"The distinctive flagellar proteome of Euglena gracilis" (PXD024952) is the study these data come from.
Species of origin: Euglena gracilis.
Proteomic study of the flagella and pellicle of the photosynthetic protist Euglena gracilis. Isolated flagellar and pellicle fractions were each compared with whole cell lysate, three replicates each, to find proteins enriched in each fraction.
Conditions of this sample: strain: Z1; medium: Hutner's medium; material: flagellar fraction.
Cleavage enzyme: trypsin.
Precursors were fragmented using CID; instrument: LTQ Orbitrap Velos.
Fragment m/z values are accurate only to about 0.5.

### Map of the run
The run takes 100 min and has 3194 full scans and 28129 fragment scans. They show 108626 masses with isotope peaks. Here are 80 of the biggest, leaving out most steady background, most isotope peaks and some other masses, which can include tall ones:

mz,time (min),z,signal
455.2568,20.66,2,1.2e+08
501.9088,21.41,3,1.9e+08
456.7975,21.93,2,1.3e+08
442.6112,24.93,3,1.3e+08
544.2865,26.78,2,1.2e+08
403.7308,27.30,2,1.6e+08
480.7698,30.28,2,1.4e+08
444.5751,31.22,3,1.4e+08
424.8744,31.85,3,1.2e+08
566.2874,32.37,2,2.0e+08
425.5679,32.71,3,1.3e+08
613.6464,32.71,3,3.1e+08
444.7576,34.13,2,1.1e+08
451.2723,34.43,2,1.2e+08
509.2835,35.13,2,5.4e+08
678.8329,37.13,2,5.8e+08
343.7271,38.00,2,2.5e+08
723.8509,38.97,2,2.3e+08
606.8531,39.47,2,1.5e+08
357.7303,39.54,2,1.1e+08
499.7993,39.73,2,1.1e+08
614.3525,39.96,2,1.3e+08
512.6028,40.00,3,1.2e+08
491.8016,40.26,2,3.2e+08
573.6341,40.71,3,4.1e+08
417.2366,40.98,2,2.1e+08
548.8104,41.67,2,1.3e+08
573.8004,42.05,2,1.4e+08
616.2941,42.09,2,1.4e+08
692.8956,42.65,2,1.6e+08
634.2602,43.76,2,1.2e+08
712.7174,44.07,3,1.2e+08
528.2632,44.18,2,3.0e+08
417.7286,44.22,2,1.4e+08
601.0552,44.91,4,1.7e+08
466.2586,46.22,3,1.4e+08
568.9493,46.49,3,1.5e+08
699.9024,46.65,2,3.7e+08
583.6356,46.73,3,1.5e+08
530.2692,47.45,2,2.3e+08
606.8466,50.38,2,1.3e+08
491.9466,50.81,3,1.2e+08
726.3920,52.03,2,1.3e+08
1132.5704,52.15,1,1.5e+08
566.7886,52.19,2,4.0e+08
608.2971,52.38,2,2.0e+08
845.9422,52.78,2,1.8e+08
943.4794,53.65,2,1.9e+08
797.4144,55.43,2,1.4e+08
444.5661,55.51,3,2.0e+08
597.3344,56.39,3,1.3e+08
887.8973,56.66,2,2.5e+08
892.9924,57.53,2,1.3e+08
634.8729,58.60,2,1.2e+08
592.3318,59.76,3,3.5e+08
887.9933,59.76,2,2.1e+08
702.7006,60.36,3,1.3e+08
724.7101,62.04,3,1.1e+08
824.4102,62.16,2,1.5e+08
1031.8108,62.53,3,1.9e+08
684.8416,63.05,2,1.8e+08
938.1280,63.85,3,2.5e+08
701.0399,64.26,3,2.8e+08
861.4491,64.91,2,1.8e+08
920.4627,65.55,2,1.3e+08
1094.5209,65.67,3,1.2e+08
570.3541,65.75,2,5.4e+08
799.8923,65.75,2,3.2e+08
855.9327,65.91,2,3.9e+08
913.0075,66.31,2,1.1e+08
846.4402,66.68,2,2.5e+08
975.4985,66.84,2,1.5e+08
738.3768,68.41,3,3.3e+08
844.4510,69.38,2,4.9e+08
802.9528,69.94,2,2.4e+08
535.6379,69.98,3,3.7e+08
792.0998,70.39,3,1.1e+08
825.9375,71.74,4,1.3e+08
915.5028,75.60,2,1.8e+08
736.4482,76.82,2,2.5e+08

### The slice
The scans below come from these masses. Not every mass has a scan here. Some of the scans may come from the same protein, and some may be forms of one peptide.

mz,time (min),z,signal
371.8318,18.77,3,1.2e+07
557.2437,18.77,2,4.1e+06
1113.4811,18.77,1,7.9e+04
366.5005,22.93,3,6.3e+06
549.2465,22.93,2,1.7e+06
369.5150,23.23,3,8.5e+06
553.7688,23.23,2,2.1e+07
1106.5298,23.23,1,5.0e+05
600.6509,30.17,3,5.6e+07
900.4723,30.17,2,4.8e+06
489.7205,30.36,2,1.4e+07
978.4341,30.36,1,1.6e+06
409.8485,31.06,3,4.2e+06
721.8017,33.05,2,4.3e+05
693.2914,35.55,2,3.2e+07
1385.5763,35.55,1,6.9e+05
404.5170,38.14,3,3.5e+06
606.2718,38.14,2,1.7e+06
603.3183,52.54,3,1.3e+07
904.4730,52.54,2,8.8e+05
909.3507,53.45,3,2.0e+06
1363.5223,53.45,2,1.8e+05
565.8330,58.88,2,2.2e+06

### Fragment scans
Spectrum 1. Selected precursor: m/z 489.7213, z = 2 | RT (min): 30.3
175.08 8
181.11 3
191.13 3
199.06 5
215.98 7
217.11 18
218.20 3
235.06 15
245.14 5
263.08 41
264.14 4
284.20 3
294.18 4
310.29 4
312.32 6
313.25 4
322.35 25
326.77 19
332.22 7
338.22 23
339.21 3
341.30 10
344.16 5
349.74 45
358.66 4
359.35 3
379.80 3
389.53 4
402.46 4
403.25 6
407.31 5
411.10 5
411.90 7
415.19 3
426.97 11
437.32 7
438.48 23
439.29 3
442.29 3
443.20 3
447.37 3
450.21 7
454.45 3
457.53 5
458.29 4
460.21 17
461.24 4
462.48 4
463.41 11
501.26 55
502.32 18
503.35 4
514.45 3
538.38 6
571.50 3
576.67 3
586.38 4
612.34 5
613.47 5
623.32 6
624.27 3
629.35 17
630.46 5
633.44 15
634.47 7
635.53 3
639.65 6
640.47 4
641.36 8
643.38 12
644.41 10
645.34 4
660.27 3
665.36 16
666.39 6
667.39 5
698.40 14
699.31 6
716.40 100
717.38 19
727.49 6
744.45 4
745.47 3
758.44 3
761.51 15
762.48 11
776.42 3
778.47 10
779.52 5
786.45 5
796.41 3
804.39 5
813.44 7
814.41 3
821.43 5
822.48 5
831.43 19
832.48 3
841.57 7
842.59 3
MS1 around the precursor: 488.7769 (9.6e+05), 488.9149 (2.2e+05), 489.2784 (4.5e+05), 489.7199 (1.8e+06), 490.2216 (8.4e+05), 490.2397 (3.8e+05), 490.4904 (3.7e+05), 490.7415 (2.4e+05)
Marked peaks:
y1: 175.08
y2: 338.22
y3: 501.26
y4: 629.35
y5: 716.40
y6: 831.43
b2: 263.08
b5: 641.36
b6: 804.39
y4-NH3: 612.34
y5-H2O: 698.40
y5-H2O²⁺: 349.74
b2-H2O: 245.14
b3-H2O: 332.22
b4-H2O: 460.21
b5-H2O: 623.32
a2: 235.06
y3 iso1: 502.32
y4 iso1: 630.46
y5 iso1: 717.38
y6 iso1: 832.48
Top candidate: FDSQYYR
Confidence: fairly confident
From: SPRY domain-containing SOCS box protein (S5RAK9, Euglena gracilis)

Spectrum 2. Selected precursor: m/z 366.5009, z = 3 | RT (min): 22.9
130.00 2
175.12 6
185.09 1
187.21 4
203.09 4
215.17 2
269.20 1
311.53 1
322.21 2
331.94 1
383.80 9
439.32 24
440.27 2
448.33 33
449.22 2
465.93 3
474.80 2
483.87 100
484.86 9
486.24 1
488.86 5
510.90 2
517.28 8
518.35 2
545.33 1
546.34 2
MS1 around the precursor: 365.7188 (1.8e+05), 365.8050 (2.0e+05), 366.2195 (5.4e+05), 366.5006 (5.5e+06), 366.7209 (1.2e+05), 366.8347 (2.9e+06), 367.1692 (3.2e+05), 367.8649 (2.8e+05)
Marked peaks:
y2: 322.21
y6²⁺: 383.80
y7²⁺: 448.33
y8²⁺: 483.87
b2: 203.09
y7-H2O²⁺: 439.32
Top candidate: MAEGSHYFR
Confidence: confident
From: SPRY domain-containing SOCS box protein (S5RAK9, Euglena gracilis)

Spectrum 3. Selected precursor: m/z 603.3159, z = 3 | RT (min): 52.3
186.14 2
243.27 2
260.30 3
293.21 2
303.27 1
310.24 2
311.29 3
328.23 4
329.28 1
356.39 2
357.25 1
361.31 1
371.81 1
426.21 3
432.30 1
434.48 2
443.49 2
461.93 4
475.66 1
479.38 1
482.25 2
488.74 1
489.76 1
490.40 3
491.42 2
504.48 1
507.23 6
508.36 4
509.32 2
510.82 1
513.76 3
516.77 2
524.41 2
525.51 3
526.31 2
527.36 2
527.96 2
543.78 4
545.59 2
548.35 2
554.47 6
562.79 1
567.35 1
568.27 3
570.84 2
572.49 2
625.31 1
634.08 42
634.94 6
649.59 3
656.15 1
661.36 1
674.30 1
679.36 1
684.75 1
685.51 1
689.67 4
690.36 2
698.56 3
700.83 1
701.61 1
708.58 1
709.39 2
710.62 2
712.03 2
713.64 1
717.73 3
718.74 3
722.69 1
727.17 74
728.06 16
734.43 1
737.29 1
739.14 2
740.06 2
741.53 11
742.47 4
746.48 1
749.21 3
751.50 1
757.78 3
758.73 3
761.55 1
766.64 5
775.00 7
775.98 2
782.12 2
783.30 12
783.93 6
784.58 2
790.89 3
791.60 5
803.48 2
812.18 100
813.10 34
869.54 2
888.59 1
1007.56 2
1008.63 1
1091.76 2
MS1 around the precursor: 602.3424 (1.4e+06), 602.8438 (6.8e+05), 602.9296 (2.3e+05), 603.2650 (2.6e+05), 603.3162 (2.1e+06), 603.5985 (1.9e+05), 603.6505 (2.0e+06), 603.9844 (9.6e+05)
Marked peaks:
y2: 260.30
y7: 741.53
y12²⁺: 634.08
y13²⁺: 698.56
y14²⁺: 727.17
y16²⁺: 812.18
b9 or y15²⁺: 783.30
y7 iso1: 742.47
Top candidate: GQGIGEPGSHFPVIGDLK
Confidence: confident
From: SPRY domain-containing SOCS box protein (S5RAK9, Euglena gracilis)

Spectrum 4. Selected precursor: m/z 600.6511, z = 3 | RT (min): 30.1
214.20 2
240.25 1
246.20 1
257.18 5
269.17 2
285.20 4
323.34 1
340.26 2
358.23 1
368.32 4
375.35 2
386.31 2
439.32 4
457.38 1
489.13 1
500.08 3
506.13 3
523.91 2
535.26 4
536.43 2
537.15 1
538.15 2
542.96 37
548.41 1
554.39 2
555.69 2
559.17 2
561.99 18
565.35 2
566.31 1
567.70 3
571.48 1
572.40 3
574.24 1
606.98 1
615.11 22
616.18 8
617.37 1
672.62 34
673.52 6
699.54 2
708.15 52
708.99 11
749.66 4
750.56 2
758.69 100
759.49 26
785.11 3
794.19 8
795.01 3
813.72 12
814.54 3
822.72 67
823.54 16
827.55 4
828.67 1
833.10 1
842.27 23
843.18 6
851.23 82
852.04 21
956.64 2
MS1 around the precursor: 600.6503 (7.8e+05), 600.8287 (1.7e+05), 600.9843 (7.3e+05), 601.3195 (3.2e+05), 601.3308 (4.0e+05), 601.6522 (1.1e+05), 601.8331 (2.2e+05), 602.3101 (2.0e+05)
Marked peaks:
y11²⁺: 615.11
y12²⁺: 672.62
y13²⁺: 708.15
y14²⁺: 758.69
y15²⁺: 794.19
y16²⁺: 822.72
y17²⁺: 851.23
b3: 214.20
b4: 285.20
b7: 572.40
b17²⁺: 827.55
y16-H2O²⁺: 813.72
b6-H2O: 439.32
a4: 257.18
y17-H2O³⁺ or y17-NH3³⁺: 561.99
y17-H2O²⁺ or y17-NH3²⁺: 842.27
Top candidate: VGGATADC[Carbamidomethyl]PLNKPIGTTK
Confidence: confident
From: SPRY domain-containing SOCS box protein (S5RAK9, Euglena gracilis)

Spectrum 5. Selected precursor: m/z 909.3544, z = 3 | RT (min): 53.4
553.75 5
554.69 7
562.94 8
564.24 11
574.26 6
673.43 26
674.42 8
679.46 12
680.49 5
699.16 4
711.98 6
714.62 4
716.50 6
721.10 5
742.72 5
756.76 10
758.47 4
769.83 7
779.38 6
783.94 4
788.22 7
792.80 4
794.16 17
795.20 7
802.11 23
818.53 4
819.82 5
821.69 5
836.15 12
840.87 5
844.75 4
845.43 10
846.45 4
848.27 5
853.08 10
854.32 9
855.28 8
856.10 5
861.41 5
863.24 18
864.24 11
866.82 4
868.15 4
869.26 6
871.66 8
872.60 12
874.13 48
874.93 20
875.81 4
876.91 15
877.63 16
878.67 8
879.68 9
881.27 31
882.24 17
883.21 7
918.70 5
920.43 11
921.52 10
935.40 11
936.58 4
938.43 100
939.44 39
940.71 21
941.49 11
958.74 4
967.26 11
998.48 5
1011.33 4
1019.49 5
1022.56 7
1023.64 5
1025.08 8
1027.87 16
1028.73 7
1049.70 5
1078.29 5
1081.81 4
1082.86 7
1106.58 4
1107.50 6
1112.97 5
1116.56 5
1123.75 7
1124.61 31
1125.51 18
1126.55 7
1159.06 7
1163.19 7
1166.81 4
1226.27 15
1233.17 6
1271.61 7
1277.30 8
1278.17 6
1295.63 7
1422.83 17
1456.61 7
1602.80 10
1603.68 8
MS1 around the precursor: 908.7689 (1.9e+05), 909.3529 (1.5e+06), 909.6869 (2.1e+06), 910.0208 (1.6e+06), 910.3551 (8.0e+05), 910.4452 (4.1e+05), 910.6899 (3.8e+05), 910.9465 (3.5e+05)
Marked peaks:
y4: 564.24
y5: 679.46
y6: 794.16
y7: 881.27
y8: 938.43
y9: 1124.61
y10: 1271.61
y11²⁺: 716.50
y14²⁺: 853.08
b4: 574.26
b5: 673.43
b7: 935.40
b8: 1022.56
b11: 1295.63
b13: 1602.80
b13²⁺: 802.11
b16²⁺: 967.26
b20²⁺: 1226.27
y8-H2O: 920.43
y9-NH3: 1107.50
b5 iso1: 674.42
y5 iso1: 680.49
y6 iso1: 795.20
y7 iso1: 882.24
b7 iso1: 936.58
y8 iso1: 939.44
b8 iso1: 1023.64
y9 iso1: 1125.51
Top candidate: HSWYVDM[Oxidation]STGDC[Carbamidomethyl]FWGSDDC[Carbamidomethyl]QTR
Confidence: confident
From: SPRY domain-containing SOCS box protein (S5RAK9, Euglena gracilis)

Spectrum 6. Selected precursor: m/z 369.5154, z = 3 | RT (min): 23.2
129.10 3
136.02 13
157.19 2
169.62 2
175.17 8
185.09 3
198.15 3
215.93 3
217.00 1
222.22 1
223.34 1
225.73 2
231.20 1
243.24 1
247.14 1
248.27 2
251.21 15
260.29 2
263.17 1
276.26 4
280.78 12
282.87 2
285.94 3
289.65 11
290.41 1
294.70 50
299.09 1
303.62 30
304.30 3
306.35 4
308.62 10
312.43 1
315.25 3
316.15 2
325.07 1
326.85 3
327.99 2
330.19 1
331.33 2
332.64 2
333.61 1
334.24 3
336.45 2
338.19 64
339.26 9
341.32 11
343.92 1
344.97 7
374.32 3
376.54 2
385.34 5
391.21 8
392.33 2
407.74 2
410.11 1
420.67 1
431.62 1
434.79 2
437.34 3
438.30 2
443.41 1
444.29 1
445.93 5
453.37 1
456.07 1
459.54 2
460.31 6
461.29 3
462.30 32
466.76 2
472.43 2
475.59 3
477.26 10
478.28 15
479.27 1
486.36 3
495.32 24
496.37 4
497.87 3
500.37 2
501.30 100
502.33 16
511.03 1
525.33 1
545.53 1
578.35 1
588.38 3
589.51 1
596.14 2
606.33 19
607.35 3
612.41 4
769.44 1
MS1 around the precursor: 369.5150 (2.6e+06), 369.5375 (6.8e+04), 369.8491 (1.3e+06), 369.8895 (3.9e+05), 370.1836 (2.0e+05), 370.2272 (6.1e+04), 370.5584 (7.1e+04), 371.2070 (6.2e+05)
Relative to scan 1, the neutral mass is about 128.10 Da heavier. Shared peaks include scan 1's y1, y2 and y3. Shifted by that mass: that scan's b2 to 391.21 (b3 here).
Marked peaks:
y1: 175.17
y2: 338.19
y3: 501.30
y3²⁺: 251.21
y4²⁺: 315.25
b2: 276.26
b3: 391.21
b4: 478.28
b5: 606.33
b5²⁺: 303.62
b6²⁺: 385.34
b5-H2O²⁺: 294.70
Y immonium: 136.02
b3 iso1: 392.33
b4 iso1: 479.27
y3 iso1: 502.33
b5 iso1: 607.35
Top candidate: KFDSQYYR
Confidence: confident
From: SPRY domain-containing SOCS box protein (S5RAK9, Euglena gracilis)

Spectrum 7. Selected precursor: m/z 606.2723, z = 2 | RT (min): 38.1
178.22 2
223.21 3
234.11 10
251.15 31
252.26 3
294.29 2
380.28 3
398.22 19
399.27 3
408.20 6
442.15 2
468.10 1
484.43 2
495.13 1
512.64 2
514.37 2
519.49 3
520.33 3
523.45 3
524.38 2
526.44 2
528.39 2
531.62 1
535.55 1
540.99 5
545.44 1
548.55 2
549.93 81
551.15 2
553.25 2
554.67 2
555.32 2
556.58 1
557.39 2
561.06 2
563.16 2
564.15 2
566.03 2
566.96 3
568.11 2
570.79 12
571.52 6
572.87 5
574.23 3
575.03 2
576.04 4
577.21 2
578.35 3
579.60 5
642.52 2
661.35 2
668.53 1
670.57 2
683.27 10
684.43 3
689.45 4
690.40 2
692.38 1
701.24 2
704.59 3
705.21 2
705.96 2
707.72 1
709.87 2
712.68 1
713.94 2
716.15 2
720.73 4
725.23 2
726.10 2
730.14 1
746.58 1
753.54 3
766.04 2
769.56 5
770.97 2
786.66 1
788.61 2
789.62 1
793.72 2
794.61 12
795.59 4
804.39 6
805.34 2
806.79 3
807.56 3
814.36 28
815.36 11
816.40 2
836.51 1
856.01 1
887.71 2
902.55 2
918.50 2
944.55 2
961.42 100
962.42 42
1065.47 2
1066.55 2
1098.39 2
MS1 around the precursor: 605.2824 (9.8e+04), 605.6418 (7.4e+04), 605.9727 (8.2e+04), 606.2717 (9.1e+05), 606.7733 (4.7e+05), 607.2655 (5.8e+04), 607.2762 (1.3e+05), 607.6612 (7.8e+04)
Marked peaks:
y3: 408.20
y5: 683.27
y6: 814.36
y7: 961.42
y8²⁺: 549.93
b2: 251.15
b3: 398.22
b5: 689.45
b6: 804.39
b7: 918.50
b8: 1065.47
b2-NH3: 234.11
b3-H2O: 380.28
a2: 223.21
b3 iso1: 399.27
y5 iso1: 684.43
b6 iso1: 805.34
y6 iso1: 815.36
y7 iso1: 962.42
b8 iso1: 1066.55
Top candidate: IHFMC[Carbamidomethyl]DNFK
Confidence: confident
From: SPRY domain-containing SOCS box protein (S5RAK9, Euglena gracilis)

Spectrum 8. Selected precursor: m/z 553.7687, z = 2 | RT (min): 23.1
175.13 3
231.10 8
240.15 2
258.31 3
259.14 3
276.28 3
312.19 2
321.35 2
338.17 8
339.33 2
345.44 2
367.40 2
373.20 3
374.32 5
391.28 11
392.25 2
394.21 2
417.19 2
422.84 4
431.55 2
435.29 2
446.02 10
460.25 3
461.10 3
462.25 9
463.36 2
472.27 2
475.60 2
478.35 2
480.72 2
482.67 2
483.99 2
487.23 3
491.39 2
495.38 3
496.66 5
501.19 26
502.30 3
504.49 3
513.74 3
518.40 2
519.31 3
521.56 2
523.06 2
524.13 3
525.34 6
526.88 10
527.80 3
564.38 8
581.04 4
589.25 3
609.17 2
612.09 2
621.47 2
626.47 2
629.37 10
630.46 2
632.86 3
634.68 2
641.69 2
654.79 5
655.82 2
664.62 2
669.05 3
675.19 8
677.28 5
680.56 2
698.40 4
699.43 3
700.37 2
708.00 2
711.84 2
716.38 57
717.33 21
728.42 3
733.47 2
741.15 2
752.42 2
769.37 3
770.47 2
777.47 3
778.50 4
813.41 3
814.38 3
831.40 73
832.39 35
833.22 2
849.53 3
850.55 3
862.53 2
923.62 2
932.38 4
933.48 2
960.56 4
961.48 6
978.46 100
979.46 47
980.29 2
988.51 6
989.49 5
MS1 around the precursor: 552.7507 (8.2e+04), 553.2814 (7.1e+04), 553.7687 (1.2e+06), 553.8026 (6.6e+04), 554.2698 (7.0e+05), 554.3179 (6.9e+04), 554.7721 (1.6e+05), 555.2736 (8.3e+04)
The same neutral mass as scan 6, in a different charge state and at about the same time. Shared peaks include scan 6's b2, b3, y1, y2 and y3.
Marked peaks:
y1: 175.13
y2: 338.17
y3: 501.19
y4: 629.37
y5: 716.38
y6: 831.40
y7: 978.46
b2: 276.28
b3: 391.28
b6: 769.37
b7: 932.38
y5-H2O: 698.40
y6-H2O: 813.41
y6-NH3: 814.38
b2-NH3: 259.14
b3-H2O: 373.20
b4-H2O: 460.25
b5-NH3: 589.25
b6-NH3: 752.42
b4-NH3²⁺ or b4-H2O²⁺: 231.10
b3 iso1: 392.25
y3 iso1: 502.30
y4 iso1: 630.46
y5 iso1: 717.33
b6 iso1: 770.47
y6 iso1: 832.39
b7 iso1: 933.48
y7 iso1: 979.46
Top candidate: KFDSQYYR
Confidence: confident
From: SPRY domain-containing SOCS box protein (S5RAK9, Euglena gracilis)

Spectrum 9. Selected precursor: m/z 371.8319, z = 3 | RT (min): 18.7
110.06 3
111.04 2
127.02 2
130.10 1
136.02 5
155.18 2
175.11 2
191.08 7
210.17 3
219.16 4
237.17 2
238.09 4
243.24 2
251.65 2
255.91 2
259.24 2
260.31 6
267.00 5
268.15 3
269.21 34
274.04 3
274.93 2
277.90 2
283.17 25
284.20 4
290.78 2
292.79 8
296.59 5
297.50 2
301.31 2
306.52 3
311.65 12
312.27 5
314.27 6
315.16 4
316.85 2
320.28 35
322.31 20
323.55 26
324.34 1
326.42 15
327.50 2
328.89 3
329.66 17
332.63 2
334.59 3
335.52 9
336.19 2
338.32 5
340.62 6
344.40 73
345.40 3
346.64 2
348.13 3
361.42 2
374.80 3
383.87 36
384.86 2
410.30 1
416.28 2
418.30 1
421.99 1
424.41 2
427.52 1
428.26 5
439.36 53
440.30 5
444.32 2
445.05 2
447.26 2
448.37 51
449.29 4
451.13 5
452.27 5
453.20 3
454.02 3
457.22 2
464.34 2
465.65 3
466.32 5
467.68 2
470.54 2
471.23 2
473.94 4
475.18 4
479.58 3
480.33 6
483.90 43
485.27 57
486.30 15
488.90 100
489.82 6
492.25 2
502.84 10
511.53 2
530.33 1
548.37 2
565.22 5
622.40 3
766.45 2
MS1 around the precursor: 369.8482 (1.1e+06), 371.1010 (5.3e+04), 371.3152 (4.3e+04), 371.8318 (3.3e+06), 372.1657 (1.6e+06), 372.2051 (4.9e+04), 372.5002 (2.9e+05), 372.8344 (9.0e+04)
Relative to scan 2, this peptide measures about 15.99 Da heavier. Recurring here: scan 2's y2, y6²⁺, y7²⁺ and y8²⁺. Moved by the same mass: scan 2's b2 to 219.16.
Marked peaks:
y1: 175.11
y2: 322.31
y3: 485.27
y4: 622.40
y4²⁺: 311.65
y6²⁺: 383.87
y7²⁺: 448.37
y8²⁺: 483.90
b2: 219.16
b3: 348.13
b5: 492.25
y7-H2O²⁺: 439.36
a2: 191.08
a3: 320.28
H immonium: 110.06
Y immonium: 136.02
y3 iso1: 486.30
Top candidate: M[Oxidation]AEGSHYFR
Confidence: confident
From: SPRY domain-containing SOCS box protein (S5RAK9, Euglena gracilis)

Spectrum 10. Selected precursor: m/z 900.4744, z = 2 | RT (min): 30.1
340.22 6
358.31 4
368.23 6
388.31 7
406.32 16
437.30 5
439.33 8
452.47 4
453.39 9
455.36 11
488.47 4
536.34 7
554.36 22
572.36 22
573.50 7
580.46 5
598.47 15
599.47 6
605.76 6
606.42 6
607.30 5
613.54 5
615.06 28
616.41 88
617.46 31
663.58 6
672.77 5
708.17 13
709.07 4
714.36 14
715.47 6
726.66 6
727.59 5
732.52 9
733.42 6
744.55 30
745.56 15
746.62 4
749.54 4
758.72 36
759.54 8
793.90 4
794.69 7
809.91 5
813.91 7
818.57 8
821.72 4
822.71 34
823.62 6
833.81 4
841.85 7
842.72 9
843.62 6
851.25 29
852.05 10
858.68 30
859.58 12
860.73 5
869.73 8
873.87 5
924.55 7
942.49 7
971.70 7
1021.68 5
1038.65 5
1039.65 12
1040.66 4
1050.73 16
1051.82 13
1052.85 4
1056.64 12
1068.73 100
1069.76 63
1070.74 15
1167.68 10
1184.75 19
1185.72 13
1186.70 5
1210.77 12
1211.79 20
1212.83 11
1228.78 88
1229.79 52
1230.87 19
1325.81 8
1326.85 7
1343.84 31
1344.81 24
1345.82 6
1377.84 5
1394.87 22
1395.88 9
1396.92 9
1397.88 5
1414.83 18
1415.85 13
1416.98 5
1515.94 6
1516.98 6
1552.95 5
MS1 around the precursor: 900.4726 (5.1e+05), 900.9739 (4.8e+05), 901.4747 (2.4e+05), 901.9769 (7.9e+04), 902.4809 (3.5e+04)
Same neutral mass as scan 4, in a different charge state and at about the same time. Shared peaks include that scan's b7, y11²⁺, y13²⁺, y14²⁺, y16²⁺ and y17²⁺.
Marked peaks:
y4: 406.32
y6: 616.41
y7: 744.55
y8: 858.68
y9: 971.70
y10: 1068.73
y11: 1228.78
y11²⁺: 615.06
y12: 1343.84
y13: 1414.83
y13²⁺: 708.17
y14: 1515.94
y14²⁺: 758.72
y16²⁺: 822.71
y17²⁺: 851.25
b7: 572.36
b8: 732.52
b10: 942.49
b11: 1056.64
b12: 1184.75
b14: 1394.87
b16: 1552.95
y4-H2O: 388.31
y6-H2O: 598.47
y10-H2O: 1050.73
y11-H2O: 1210.77
y11-NH3: 1211.79
y12-H2O: 1325.81
b5-H2O: 368.23
b6-H2O: 439.33
b7-H2O: 554.36
b8-H2O: 714.36
b10-H2O: 924.55
b11-H2O: 1038.65
b12-NH3: 1167.68
b14-NH3: 1377.84
a5: 358.31
b7 iso1: 573.50
y6 iso1: 617.46
b8-H2O iso1: 715.47
y7 iso1: 745.56
y8 iso1: 859.58
y10-H2O iso1: 1051.82
y10 iso1: 1069.76
b12 iso1: 1185.72
y11-NH3 iso1: 1212.83
y11 iso1: 1229.79
y12 iso1: 1344.81
b14 iso1: 1395.88
y13 iso1: 1415.85
y14 iso1: 1516.98
Top candidate: VGGATADC[Carbamidomethyl]PLNKPIGTTK
Confidence: confident
From: SPRY domain-containing SOCS box protein (S5RAK9, Euglena gracilis)

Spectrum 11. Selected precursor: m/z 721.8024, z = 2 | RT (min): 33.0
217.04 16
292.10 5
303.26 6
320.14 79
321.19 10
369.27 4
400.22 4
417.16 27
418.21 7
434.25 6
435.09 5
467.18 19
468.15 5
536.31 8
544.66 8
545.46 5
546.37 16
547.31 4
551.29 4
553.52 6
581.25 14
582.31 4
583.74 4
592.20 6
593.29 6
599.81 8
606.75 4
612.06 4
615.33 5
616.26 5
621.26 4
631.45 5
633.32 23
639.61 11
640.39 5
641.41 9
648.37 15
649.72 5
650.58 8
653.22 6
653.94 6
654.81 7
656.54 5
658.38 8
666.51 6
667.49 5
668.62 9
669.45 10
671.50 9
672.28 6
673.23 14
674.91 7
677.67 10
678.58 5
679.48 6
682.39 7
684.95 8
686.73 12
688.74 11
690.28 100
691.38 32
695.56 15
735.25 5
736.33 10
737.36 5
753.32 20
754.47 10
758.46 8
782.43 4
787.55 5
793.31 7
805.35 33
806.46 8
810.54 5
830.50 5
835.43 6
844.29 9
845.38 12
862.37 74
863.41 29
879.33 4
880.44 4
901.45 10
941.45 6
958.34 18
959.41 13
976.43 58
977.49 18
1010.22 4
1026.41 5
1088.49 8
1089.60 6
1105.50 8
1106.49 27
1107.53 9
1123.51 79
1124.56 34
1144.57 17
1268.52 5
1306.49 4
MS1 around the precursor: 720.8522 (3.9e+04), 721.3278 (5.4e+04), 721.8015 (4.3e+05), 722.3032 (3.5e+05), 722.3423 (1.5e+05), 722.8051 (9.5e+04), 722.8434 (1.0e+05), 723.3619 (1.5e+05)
Marked peaks:
y2: 303.26
y3: 417.16
y4: 546.37
y5: 633.32
y6: 690.28
y7: 805.35
y8: 862.37
y9: 976.43
y10: 1123.51
y11²⁺: 648.37
b2: 320.14
b3: 467.18
b4: 581.25
b6: 753.32
b9: 1026.41
b11: 1268.52
y3-NH3: 400.22
y5-H2O: 615.33
y5-NH3: 616.26
y6-NH3: 673.23
y8-H2O: 844.29
y8-NH3: 845.38
y9-H2O: 958.34
y10-H2O: 1105.50
y10-NH3: 1106.49
b5-NH3: 621.26
b6-H2O: 735.25
b6-NH3: 736.33
b7-NH3: 793.31
b8-H2O: 879.33
a2: 292.10
y3 iso1: 418.21
b3 iso1: 468.15
y4 iso1: 547.31
b4 iso1: 582.31
y6 iso1: 691.38
b6-NH3 iso1: 737.36
b6 iso1: 754.47
y7 iso1: 806.46
y8 iso1: 863.41
y9 iso1: 977.49
y10-NH3 iso1: 1107.53
y10 iso1: 1124.56
Top candidate: FD[Carbamidomethyl]FNGDGSENQR
Confidence: fairly confident
From: SPRY domain-containing SOCS box protein (S5RAK9, Euglena gracilis)

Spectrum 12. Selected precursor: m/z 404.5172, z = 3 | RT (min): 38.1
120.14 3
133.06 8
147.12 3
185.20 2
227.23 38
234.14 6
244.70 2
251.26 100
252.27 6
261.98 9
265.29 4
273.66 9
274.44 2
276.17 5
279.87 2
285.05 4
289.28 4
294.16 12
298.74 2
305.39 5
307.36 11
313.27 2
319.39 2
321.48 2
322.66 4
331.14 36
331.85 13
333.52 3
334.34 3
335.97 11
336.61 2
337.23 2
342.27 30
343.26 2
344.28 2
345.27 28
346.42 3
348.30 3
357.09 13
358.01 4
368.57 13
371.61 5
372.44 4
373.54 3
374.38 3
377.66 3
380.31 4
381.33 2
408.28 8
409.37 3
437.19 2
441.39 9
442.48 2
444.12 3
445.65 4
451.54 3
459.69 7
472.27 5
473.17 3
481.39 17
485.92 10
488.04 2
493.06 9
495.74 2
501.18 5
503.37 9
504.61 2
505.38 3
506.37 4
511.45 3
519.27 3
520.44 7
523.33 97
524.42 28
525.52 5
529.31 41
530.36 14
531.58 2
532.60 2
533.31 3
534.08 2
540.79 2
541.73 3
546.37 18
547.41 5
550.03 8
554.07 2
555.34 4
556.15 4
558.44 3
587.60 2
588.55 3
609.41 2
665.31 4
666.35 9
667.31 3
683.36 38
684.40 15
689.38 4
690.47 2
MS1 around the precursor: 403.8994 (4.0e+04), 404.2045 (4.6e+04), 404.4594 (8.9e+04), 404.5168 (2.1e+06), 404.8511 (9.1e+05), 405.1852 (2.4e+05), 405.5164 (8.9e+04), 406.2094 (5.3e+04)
The same neutral mass as scan 7, in a different charge state and at about the same time. Shared peaks include that scan's b2, b5, y3, y5 and y8²⁺.
Marked peaks:
y1: 147.12
y2: 294.16
y3: 408.28
y4: 523.33
y5: 683.36
y5²⁺: 342.27
y7²⁺: 481.39
y8²⁺: 550.03
b2: 251.26
b4: 529.31
b5: 689.38
b5²⁺: 345.27
y5-NH3: 666.35
b3-H2O: 380.31
F immonium: 120.14
y3 iso1: 409.37
y4 iso1: 524.42
b4 iso1: 530.36
y5-NH3 iso1: 667.31
y5 iso1: 684.40
b5 iso1: 690.47
Top candidate: IHFMC[Carbamidomethyl]DNFK
Confidence: confident
From: SPRY domain-containing SOCS box protein (S5RAK9, Euglena gracilis)

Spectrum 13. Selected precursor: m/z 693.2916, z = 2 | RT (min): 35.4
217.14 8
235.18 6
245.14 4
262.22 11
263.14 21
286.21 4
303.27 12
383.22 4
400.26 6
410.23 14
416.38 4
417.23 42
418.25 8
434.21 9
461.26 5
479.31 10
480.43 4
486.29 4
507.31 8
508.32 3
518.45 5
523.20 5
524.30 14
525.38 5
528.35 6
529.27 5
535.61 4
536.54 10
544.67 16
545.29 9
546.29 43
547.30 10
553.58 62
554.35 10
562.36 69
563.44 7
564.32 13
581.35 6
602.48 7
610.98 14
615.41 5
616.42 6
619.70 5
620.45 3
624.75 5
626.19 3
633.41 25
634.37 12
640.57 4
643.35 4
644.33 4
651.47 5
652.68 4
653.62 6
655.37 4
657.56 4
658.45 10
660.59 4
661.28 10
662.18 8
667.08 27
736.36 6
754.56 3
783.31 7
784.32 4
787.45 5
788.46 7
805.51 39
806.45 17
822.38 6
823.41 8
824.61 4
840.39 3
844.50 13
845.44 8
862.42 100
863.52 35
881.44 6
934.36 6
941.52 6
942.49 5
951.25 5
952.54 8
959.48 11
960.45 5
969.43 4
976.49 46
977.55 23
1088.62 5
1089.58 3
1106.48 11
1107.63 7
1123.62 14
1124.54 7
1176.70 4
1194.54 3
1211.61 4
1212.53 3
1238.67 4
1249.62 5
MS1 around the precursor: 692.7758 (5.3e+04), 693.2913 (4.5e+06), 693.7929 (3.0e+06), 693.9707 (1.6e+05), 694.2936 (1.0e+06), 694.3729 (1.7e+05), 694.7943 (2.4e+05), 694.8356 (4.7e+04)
Against scan 11, the neutral mass is about 57.02 Da lighter. The peaks in common include scan 11's y2, y3, y4, y5, y7, y8, y9 and y10. Moved by the same mass: that scan's b2 to 263.14, b3 to 410.23, b4 to 524.30, b9 to 969.43, b11 to 1211.61.
Marked peaks:
y2: 303.27
y3: 417.23
y4: 546.29
y5: 633.41
y7: 805.51
y8: 862.42
y9: 976.49
y10: 1123.62
y10²⁺: 562.36
y11: 1238.67
b2: 263.14
b3: 410.23
b4: 524.30
b5: 581.35
b8: 840.39
b9: 969.43
b11: 1211.61
y2-NH3: 286.21
y3-NH3: 400.26
y4-H2O: 528.35
y5-H2O: 615.41
y5-NH3: 616.42
y7-H2O: 787.45
y7-NH3: 788.46
y8-H2O: 844.50
y9-NH3: 959.48
y10-NH3: 1106.48
y11-H2O²⁺: 610.98
b2-H2O: 245.14
b4-NH3: 507.31
b5-NH3: 564.32
b7-NH3: 736.36
b8-H2O: 822.38
b8-NH3: 823.41
b11-NH3: 1194.54
a2: 235.18
y3 iso1: 418.25
b4-NH3 iso1: 508.32
b4 iso1: 525.38
y4 iso1: 547.30
y5 iso1: 634.37
y7 iso1: 806.45
y8 iso1: 863.52
y9-NH3 iso1: 960.45
y9 iso1: 977.55
y10-NH3 iso1: 1107.63
y10 iso1: 1124.54
b11 iso1: 1212.53
Top candidate: FDFNGDGSENQR
Confidence: confident
From: SPRY domain-containing SOCS box protein (S5RAK9, Euglena gracilis)

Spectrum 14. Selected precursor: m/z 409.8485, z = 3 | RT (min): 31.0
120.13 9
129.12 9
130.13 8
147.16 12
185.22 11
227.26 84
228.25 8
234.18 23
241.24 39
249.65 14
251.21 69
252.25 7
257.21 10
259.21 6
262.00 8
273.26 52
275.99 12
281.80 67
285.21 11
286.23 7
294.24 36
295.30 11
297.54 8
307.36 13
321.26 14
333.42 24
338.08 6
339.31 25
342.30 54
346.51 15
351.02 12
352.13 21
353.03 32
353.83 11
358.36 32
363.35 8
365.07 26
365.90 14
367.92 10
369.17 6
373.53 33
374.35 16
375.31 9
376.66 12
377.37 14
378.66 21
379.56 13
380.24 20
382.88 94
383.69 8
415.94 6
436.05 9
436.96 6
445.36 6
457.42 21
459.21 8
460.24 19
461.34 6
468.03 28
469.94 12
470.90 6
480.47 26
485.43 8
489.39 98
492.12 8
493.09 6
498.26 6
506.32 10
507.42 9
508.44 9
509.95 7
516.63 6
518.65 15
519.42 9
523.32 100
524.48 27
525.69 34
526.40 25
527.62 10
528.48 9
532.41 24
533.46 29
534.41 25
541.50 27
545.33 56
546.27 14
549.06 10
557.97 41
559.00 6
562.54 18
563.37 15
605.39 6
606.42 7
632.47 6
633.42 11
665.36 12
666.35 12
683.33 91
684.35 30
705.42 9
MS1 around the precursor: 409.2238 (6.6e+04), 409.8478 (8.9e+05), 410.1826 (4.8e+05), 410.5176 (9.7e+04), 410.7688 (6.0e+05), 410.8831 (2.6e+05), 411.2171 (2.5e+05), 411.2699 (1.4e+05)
Against scan 7, the neutral mass is about 15.99 Da heavier. Shared peaks include that scan's b2 and y5. Shifted by that mass, divided by the ion's charge: that scan's b5 to 705.42, y8²⁺ to 557.97.
Marked peaks:
y1: 147.16
y2: 294.24
y4: 523.32
y5: 683.33
y5²⁺: 342.30
y6²⁺: 415.94
y7²⁺: 489.39
y8²⁺: 557.97
b2: 251.21
b4: 545.33
b4²⁺: 273.26
b5: 705.42
b5²⁺: 353.03
b7²⁺: 468.03
b8²⁺: 541.50
y1-H2O: 129.12
b3-H2O: 380.24
F immonium: 120.13
y4 iso1: 524.48
b4 iso1: 546.27
y5 iso1: 684.35
Top candidate: IHFM[Oxidation]C[Carbamidomethyl]DNFK
Confidence: confident
From: SPRY domain-containing SOCS box protein (S5RAK9, Euglena gracilis)

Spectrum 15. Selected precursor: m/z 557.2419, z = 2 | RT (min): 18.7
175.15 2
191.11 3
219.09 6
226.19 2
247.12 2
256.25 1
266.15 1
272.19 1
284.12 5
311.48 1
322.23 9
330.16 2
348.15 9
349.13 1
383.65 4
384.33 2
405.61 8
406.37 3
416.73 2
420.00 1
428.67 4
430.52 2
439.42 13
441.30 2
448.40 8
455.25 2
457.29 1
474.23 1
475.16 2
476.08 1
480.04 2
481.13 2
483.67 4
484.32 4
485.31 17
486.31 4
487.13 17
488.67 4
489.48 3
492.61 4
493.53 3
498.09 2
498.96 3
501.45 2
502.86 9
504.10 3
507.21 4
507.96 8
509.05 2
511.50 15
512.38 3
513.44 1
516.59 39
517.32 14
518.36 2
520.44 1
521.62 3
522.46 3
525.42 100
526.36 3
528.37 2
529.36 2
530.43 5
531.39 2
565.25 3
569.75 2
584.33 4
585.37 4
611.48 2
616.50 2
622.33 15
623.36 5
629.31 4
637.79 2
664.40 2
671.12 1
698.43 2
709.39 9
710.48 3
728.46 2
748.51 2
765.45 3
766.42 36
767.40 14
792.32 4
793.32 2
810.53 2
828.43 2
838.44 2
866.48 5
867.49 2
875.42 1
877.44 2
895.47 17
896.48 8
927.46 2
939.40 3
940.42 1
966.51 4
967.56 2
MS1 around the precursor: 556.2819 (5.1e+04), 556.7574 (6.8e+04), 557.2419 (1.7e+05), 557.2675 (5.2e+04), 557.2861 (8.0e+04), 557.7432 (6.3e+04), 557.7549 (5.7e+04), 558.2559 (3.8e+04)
Same neutral mass as scan 9, at another charge and at about the same time. Recurring here: scan 9's b2, b3, y1, y2, y3 and y4.
Marked peaks:
y1: 175.15
y2: 322.23
y3: 485.31
y4: 622.33
y5: 709.39
y6: 766.42
y7: 895.47
y8: 966.51
b2: 219.09
b3: 348.15
b6: 629.31
b7: 792.32
b8: 939.40
y7-H2O: 877.44
y7-H2O²⁺: 439.42
b3-H2O: 330.16
a2: 191.11
y3 iso1: 486.31
y4 iso1: 623.36
y5 iso1: 710.48
y6 iso1: 767.40
b7 iso1: 793.32
y7 iso1: 896.48
b8 iso1: 940.42
y8 iso1: 967.56
Top candidate: M[Oxidation]AEGSHYFR
Confidence: confident
From: SPRY domain-containing SOCS box protein (S5RAK9, Euglena gracilis)

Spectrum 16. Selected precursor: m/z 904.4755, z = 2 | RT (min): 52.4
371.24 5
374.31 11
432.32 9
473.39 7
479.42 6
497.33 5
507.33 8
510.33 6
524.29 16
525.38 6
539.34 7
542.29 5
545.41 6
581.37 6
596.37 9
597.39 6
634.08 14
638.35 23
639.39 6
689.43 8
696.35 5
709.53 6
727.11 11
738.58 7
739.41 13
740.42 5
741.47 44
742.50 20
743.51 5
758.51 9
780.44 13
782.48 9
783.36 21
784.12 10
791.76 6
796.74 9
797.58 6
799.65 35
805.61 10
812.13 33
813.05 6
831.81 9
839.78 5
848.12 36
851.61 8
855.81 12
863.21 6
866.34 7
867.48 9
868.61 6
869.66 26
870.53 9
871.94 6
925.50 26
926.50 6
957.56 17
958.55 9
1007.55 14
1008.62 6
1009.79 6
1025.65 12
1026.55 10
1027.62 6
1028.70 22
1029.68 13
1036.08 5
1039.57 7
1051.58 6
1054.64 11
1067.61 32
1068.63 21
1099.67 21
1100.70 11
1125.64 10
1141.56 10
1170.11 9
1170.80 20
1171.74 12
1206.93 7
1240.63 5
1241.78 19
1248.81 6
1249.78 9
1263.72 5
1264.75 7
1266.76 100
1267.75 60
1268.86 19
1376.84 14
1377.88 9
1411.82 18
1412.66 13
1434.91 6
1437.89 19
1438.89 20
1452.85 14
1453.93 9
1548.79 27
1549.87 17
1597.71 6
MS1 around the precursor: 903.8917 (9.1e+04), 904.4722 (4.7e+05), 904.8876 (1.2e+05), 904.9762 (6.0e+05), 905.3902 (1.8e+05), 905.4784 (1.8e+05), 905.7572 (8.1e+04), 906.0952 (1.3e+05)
The same neutral mass as scan 3, in a different charge state and at about the same time. Shared peaks include scan 3's y7, y12²⁺, y14²⁺ and y16²⁺.
Marked peaks:
y4: 432.32
y5: 545.41
y7: 741.47
y9: 1025.65
y12: 1266.76
y12²⁺: 634.08
y14: 1452.85
y14²⁺: 727.11
y16²⁺: 812.13
b6: 542.29
b7: 639.39
b8: 696.35
b9: 783.36
b11: 1067.61
b13: 1263.72
b14: 1376.84
b16: 1548.79
y12-H2O: 1248.81
y14-H2O: 1434.91
b6-H2O: 524.29
a11: 1039.57
y7 iso1: 742.50
b11 iso1: 1068.63
y12 iso1: 1267.75
b14 iso1: 1377.88
y14 iso1: 1453.93
b16 iso1: 1549.87
Top candidate: GQGIGEPGSHFPVIGDLK
Confidence: confident
From: SPRY domain-containing SOCS box protein (S5RAK9, Euglena gracilis)

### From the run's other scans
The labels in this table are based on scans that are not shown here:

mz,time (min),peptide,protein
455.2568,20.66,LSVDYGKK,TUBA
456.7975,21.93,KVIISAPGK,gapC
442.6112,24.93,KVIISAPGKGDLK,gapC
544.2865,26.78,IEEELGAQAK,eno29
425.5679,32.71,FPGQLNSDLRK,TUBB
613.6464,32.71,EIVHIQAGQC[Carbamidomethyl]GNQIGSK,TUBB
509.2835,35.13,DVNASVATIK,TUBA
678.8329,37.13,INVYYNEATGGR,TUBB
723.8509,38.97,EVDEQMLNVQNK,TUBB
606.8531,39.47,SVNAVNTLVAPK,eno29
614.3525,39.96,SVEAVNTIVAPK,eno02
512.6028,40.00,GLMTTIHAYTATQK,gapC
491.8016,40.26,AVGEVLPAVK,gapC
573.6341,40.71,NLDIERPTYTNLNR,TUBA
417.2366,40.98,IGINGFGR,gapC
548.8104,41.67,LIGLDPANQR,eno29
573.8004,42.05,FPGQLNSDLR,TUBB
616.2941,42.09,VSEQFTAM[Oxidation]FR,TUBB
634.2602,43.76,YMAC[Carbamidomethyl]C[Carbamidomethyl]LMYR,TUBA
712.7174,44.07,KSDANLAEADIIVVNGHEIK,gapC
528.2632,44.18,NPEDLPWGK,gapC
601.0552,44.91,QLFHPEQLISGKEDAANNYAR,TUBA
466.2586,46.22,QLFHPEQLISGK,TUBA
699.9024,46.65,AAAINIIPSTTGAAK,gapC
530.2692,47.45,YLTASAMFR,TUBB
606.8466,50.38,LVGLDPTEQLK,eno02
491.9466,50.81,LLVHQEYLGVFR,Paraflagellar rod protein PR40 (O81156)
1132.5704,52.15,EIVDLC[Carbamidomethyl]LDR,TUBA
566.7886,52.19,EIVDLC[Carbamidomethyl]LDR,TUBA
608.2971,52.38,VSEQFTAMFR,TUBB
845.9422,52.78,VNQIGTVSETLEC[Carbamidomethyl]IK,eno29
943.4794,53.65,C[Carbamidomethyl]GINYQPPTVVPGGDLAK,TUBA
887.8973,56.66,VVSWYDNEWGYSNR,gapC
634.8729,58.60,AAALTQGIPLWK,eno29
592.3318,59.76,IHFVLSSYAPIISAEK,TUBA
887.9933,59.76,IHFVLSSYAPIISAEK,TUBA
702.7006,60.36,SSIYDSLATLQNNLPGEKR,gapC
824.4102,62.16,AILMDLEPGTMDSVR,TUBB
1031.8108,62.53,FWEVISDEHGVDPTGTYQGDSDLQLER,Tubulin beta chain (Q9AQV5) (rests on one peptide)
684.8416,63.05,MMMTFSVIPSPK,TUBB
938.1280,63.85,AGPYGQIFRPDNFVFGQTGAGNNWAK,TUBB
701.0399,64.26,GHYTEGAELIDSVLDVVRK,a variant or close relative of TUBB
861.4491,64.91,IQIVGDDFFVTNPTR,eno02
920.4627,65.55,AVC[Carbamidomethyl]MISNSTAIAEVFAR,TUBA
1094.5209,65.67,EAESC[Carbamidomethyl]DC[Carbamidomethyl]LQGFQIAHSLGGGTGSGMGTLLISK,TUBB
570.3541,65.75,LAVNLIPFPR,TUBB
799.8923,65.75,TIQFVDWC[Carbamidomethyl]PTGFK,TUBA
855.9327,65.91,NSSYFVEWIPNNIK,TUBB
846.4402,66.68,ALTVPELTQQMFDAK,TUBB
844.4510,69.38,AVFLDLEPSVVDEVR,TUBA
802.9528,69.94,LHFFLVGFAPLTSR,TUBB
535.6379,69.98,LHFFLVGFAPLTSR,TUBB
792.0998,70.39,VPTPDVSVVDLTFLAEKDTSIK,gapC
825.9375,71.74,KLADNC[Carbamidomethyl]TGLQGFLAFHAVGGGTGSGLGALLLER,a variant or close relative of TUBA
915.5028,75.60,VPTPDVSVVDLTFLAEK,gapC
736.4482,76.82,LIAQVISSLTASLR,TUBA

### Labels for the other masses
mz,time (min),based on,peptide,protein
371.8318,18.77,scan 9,M[Oxidation]AEGSHYFR,SPRY domain-containing SOCS box protein (S5RAK9)
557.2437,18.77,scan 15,M[Oxidation]AEGSHYFR,SPRY domain-containing SOCS box protein (S5RAK9)
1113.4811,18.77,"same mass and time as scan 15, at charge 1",M[Oxidation]AEGSHYFR,SPRY domain-containing SOCS box protein (S5RAK9)
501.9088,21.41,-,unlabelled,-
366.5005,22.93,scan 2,MAEGSHYFR,SPRY domain-containing SOCS box protein (S5RAK9)
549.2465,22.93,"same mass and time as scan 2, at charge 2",MAEGSHYFR,SPRY domain-containing SOCS box protein (S5RAK9)
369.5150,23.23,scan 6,KFDSQYYR,SPRY domain-containing SOCS box protein (S5RAK9)
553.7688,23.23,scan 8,KFDSQYYR,SPRY domain-containing SOCS box protein (S5RAK9)
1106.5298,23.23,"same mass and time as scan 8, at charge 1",KFDSQYYR,SPRY domain-containing SOCS box protein (S5RAK9)
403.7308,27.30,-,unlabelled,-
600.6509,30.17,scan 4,VGGATADC[Carbamidomethyl]PLNKPIGTTK,SPRY domain-containing SOCS box protein (S5RAK9)
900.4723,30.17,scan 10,VGGATADC[Carbamidomethyl]PLNKPIGTTK,SPRY domain-containing SOCS box protein (S5RAK9)
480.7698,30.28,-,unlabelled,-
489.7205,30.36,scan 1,FDSQYYR,SPRY domain-containing SOCS box protein (S5RAK9)
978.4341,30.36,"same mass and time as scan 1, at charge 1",FDSQYYR,SPRY domain-containing SOCS box protein (S5RAK9)
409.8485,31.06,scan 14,IHFM[Oxidation]C[Carbamidomethyl]DNFK,SPRY domain-containing SOCS box protein (S5RAK9)
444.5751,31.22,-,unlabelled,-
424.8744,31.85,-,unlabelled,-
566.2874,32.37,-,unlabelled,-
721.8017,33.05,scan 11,FD[Carbamidomethyl]FNGDGSENQR,SPRY domain-containing SOCS box protein (S5RAK9)
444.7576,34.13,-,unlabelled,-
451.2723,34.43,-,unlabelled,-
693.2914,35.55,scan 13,FDFNGDGSENQR,SPRY domain-containing SOCS box protein (S5RAK9)
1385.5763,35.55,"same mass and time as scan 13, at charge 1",FDFNGDGSENQR,SPRY domain-containing SOCS box protein (S5RAK9)
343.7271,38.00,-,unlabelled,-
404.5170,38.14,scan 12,IHFMC[Carbamidomethyl]DNFK,SPRY domain-containing SOCS box protein (S5RAK9)
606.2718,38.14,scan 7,IHFMC[Carbamidomethyl]DNFK,SPRY domain-containing SOCS box protein (S5RAK9)
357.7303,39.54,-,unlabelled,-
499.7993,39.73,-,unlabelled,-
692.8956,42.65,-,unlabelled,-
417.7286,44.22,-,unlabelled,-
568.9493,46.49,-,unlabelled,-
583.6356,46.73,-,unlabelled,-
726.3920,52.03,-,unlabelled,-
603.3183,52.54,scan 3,GQGIGEPGSHFPVIGDLK,SPRY domain-containing SOCS box protein (S5RAK9)
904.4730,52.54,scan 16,GQGIGEPGSHFPVIGDLK,SPRY domain-containing SOCS box protein (S5RAK9)
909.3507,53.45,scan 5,HSWYVDM[Oxidation]STGDC[Carbamidomethyl]FWGSDDC[Carbamidomethyl]QTR,SPRY domain-containing SOCS box protein (S5RAK9)
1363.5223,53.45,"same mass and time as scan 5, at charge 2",HSWYVDM[Oxidation]STGDC[Carbamidomethyl]FWGSDDC[Carbamidomethyl]QTR,SPRY domain-containing SOCS box protein (S5RAK9)
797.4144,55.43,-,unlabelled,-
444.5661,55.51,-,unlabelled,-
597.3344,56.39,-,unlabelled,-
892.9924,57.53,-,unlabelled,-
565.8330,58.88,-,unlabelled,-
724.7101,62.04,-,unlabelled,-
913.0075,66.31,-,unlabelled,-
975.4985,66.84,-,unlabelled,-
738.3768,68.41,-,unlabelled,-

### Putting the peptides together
- Scans 1, 2, 3, 4, 5, 6, 7, 8, 9, 10, 11, 12, 13, 14, 15 and 16: 8 peptides of SPRY domain-containing SOCS box protein (S5RAK9, Euglena gracilis). These scans cover residues 12-31 and 37-112 of its 206 residues.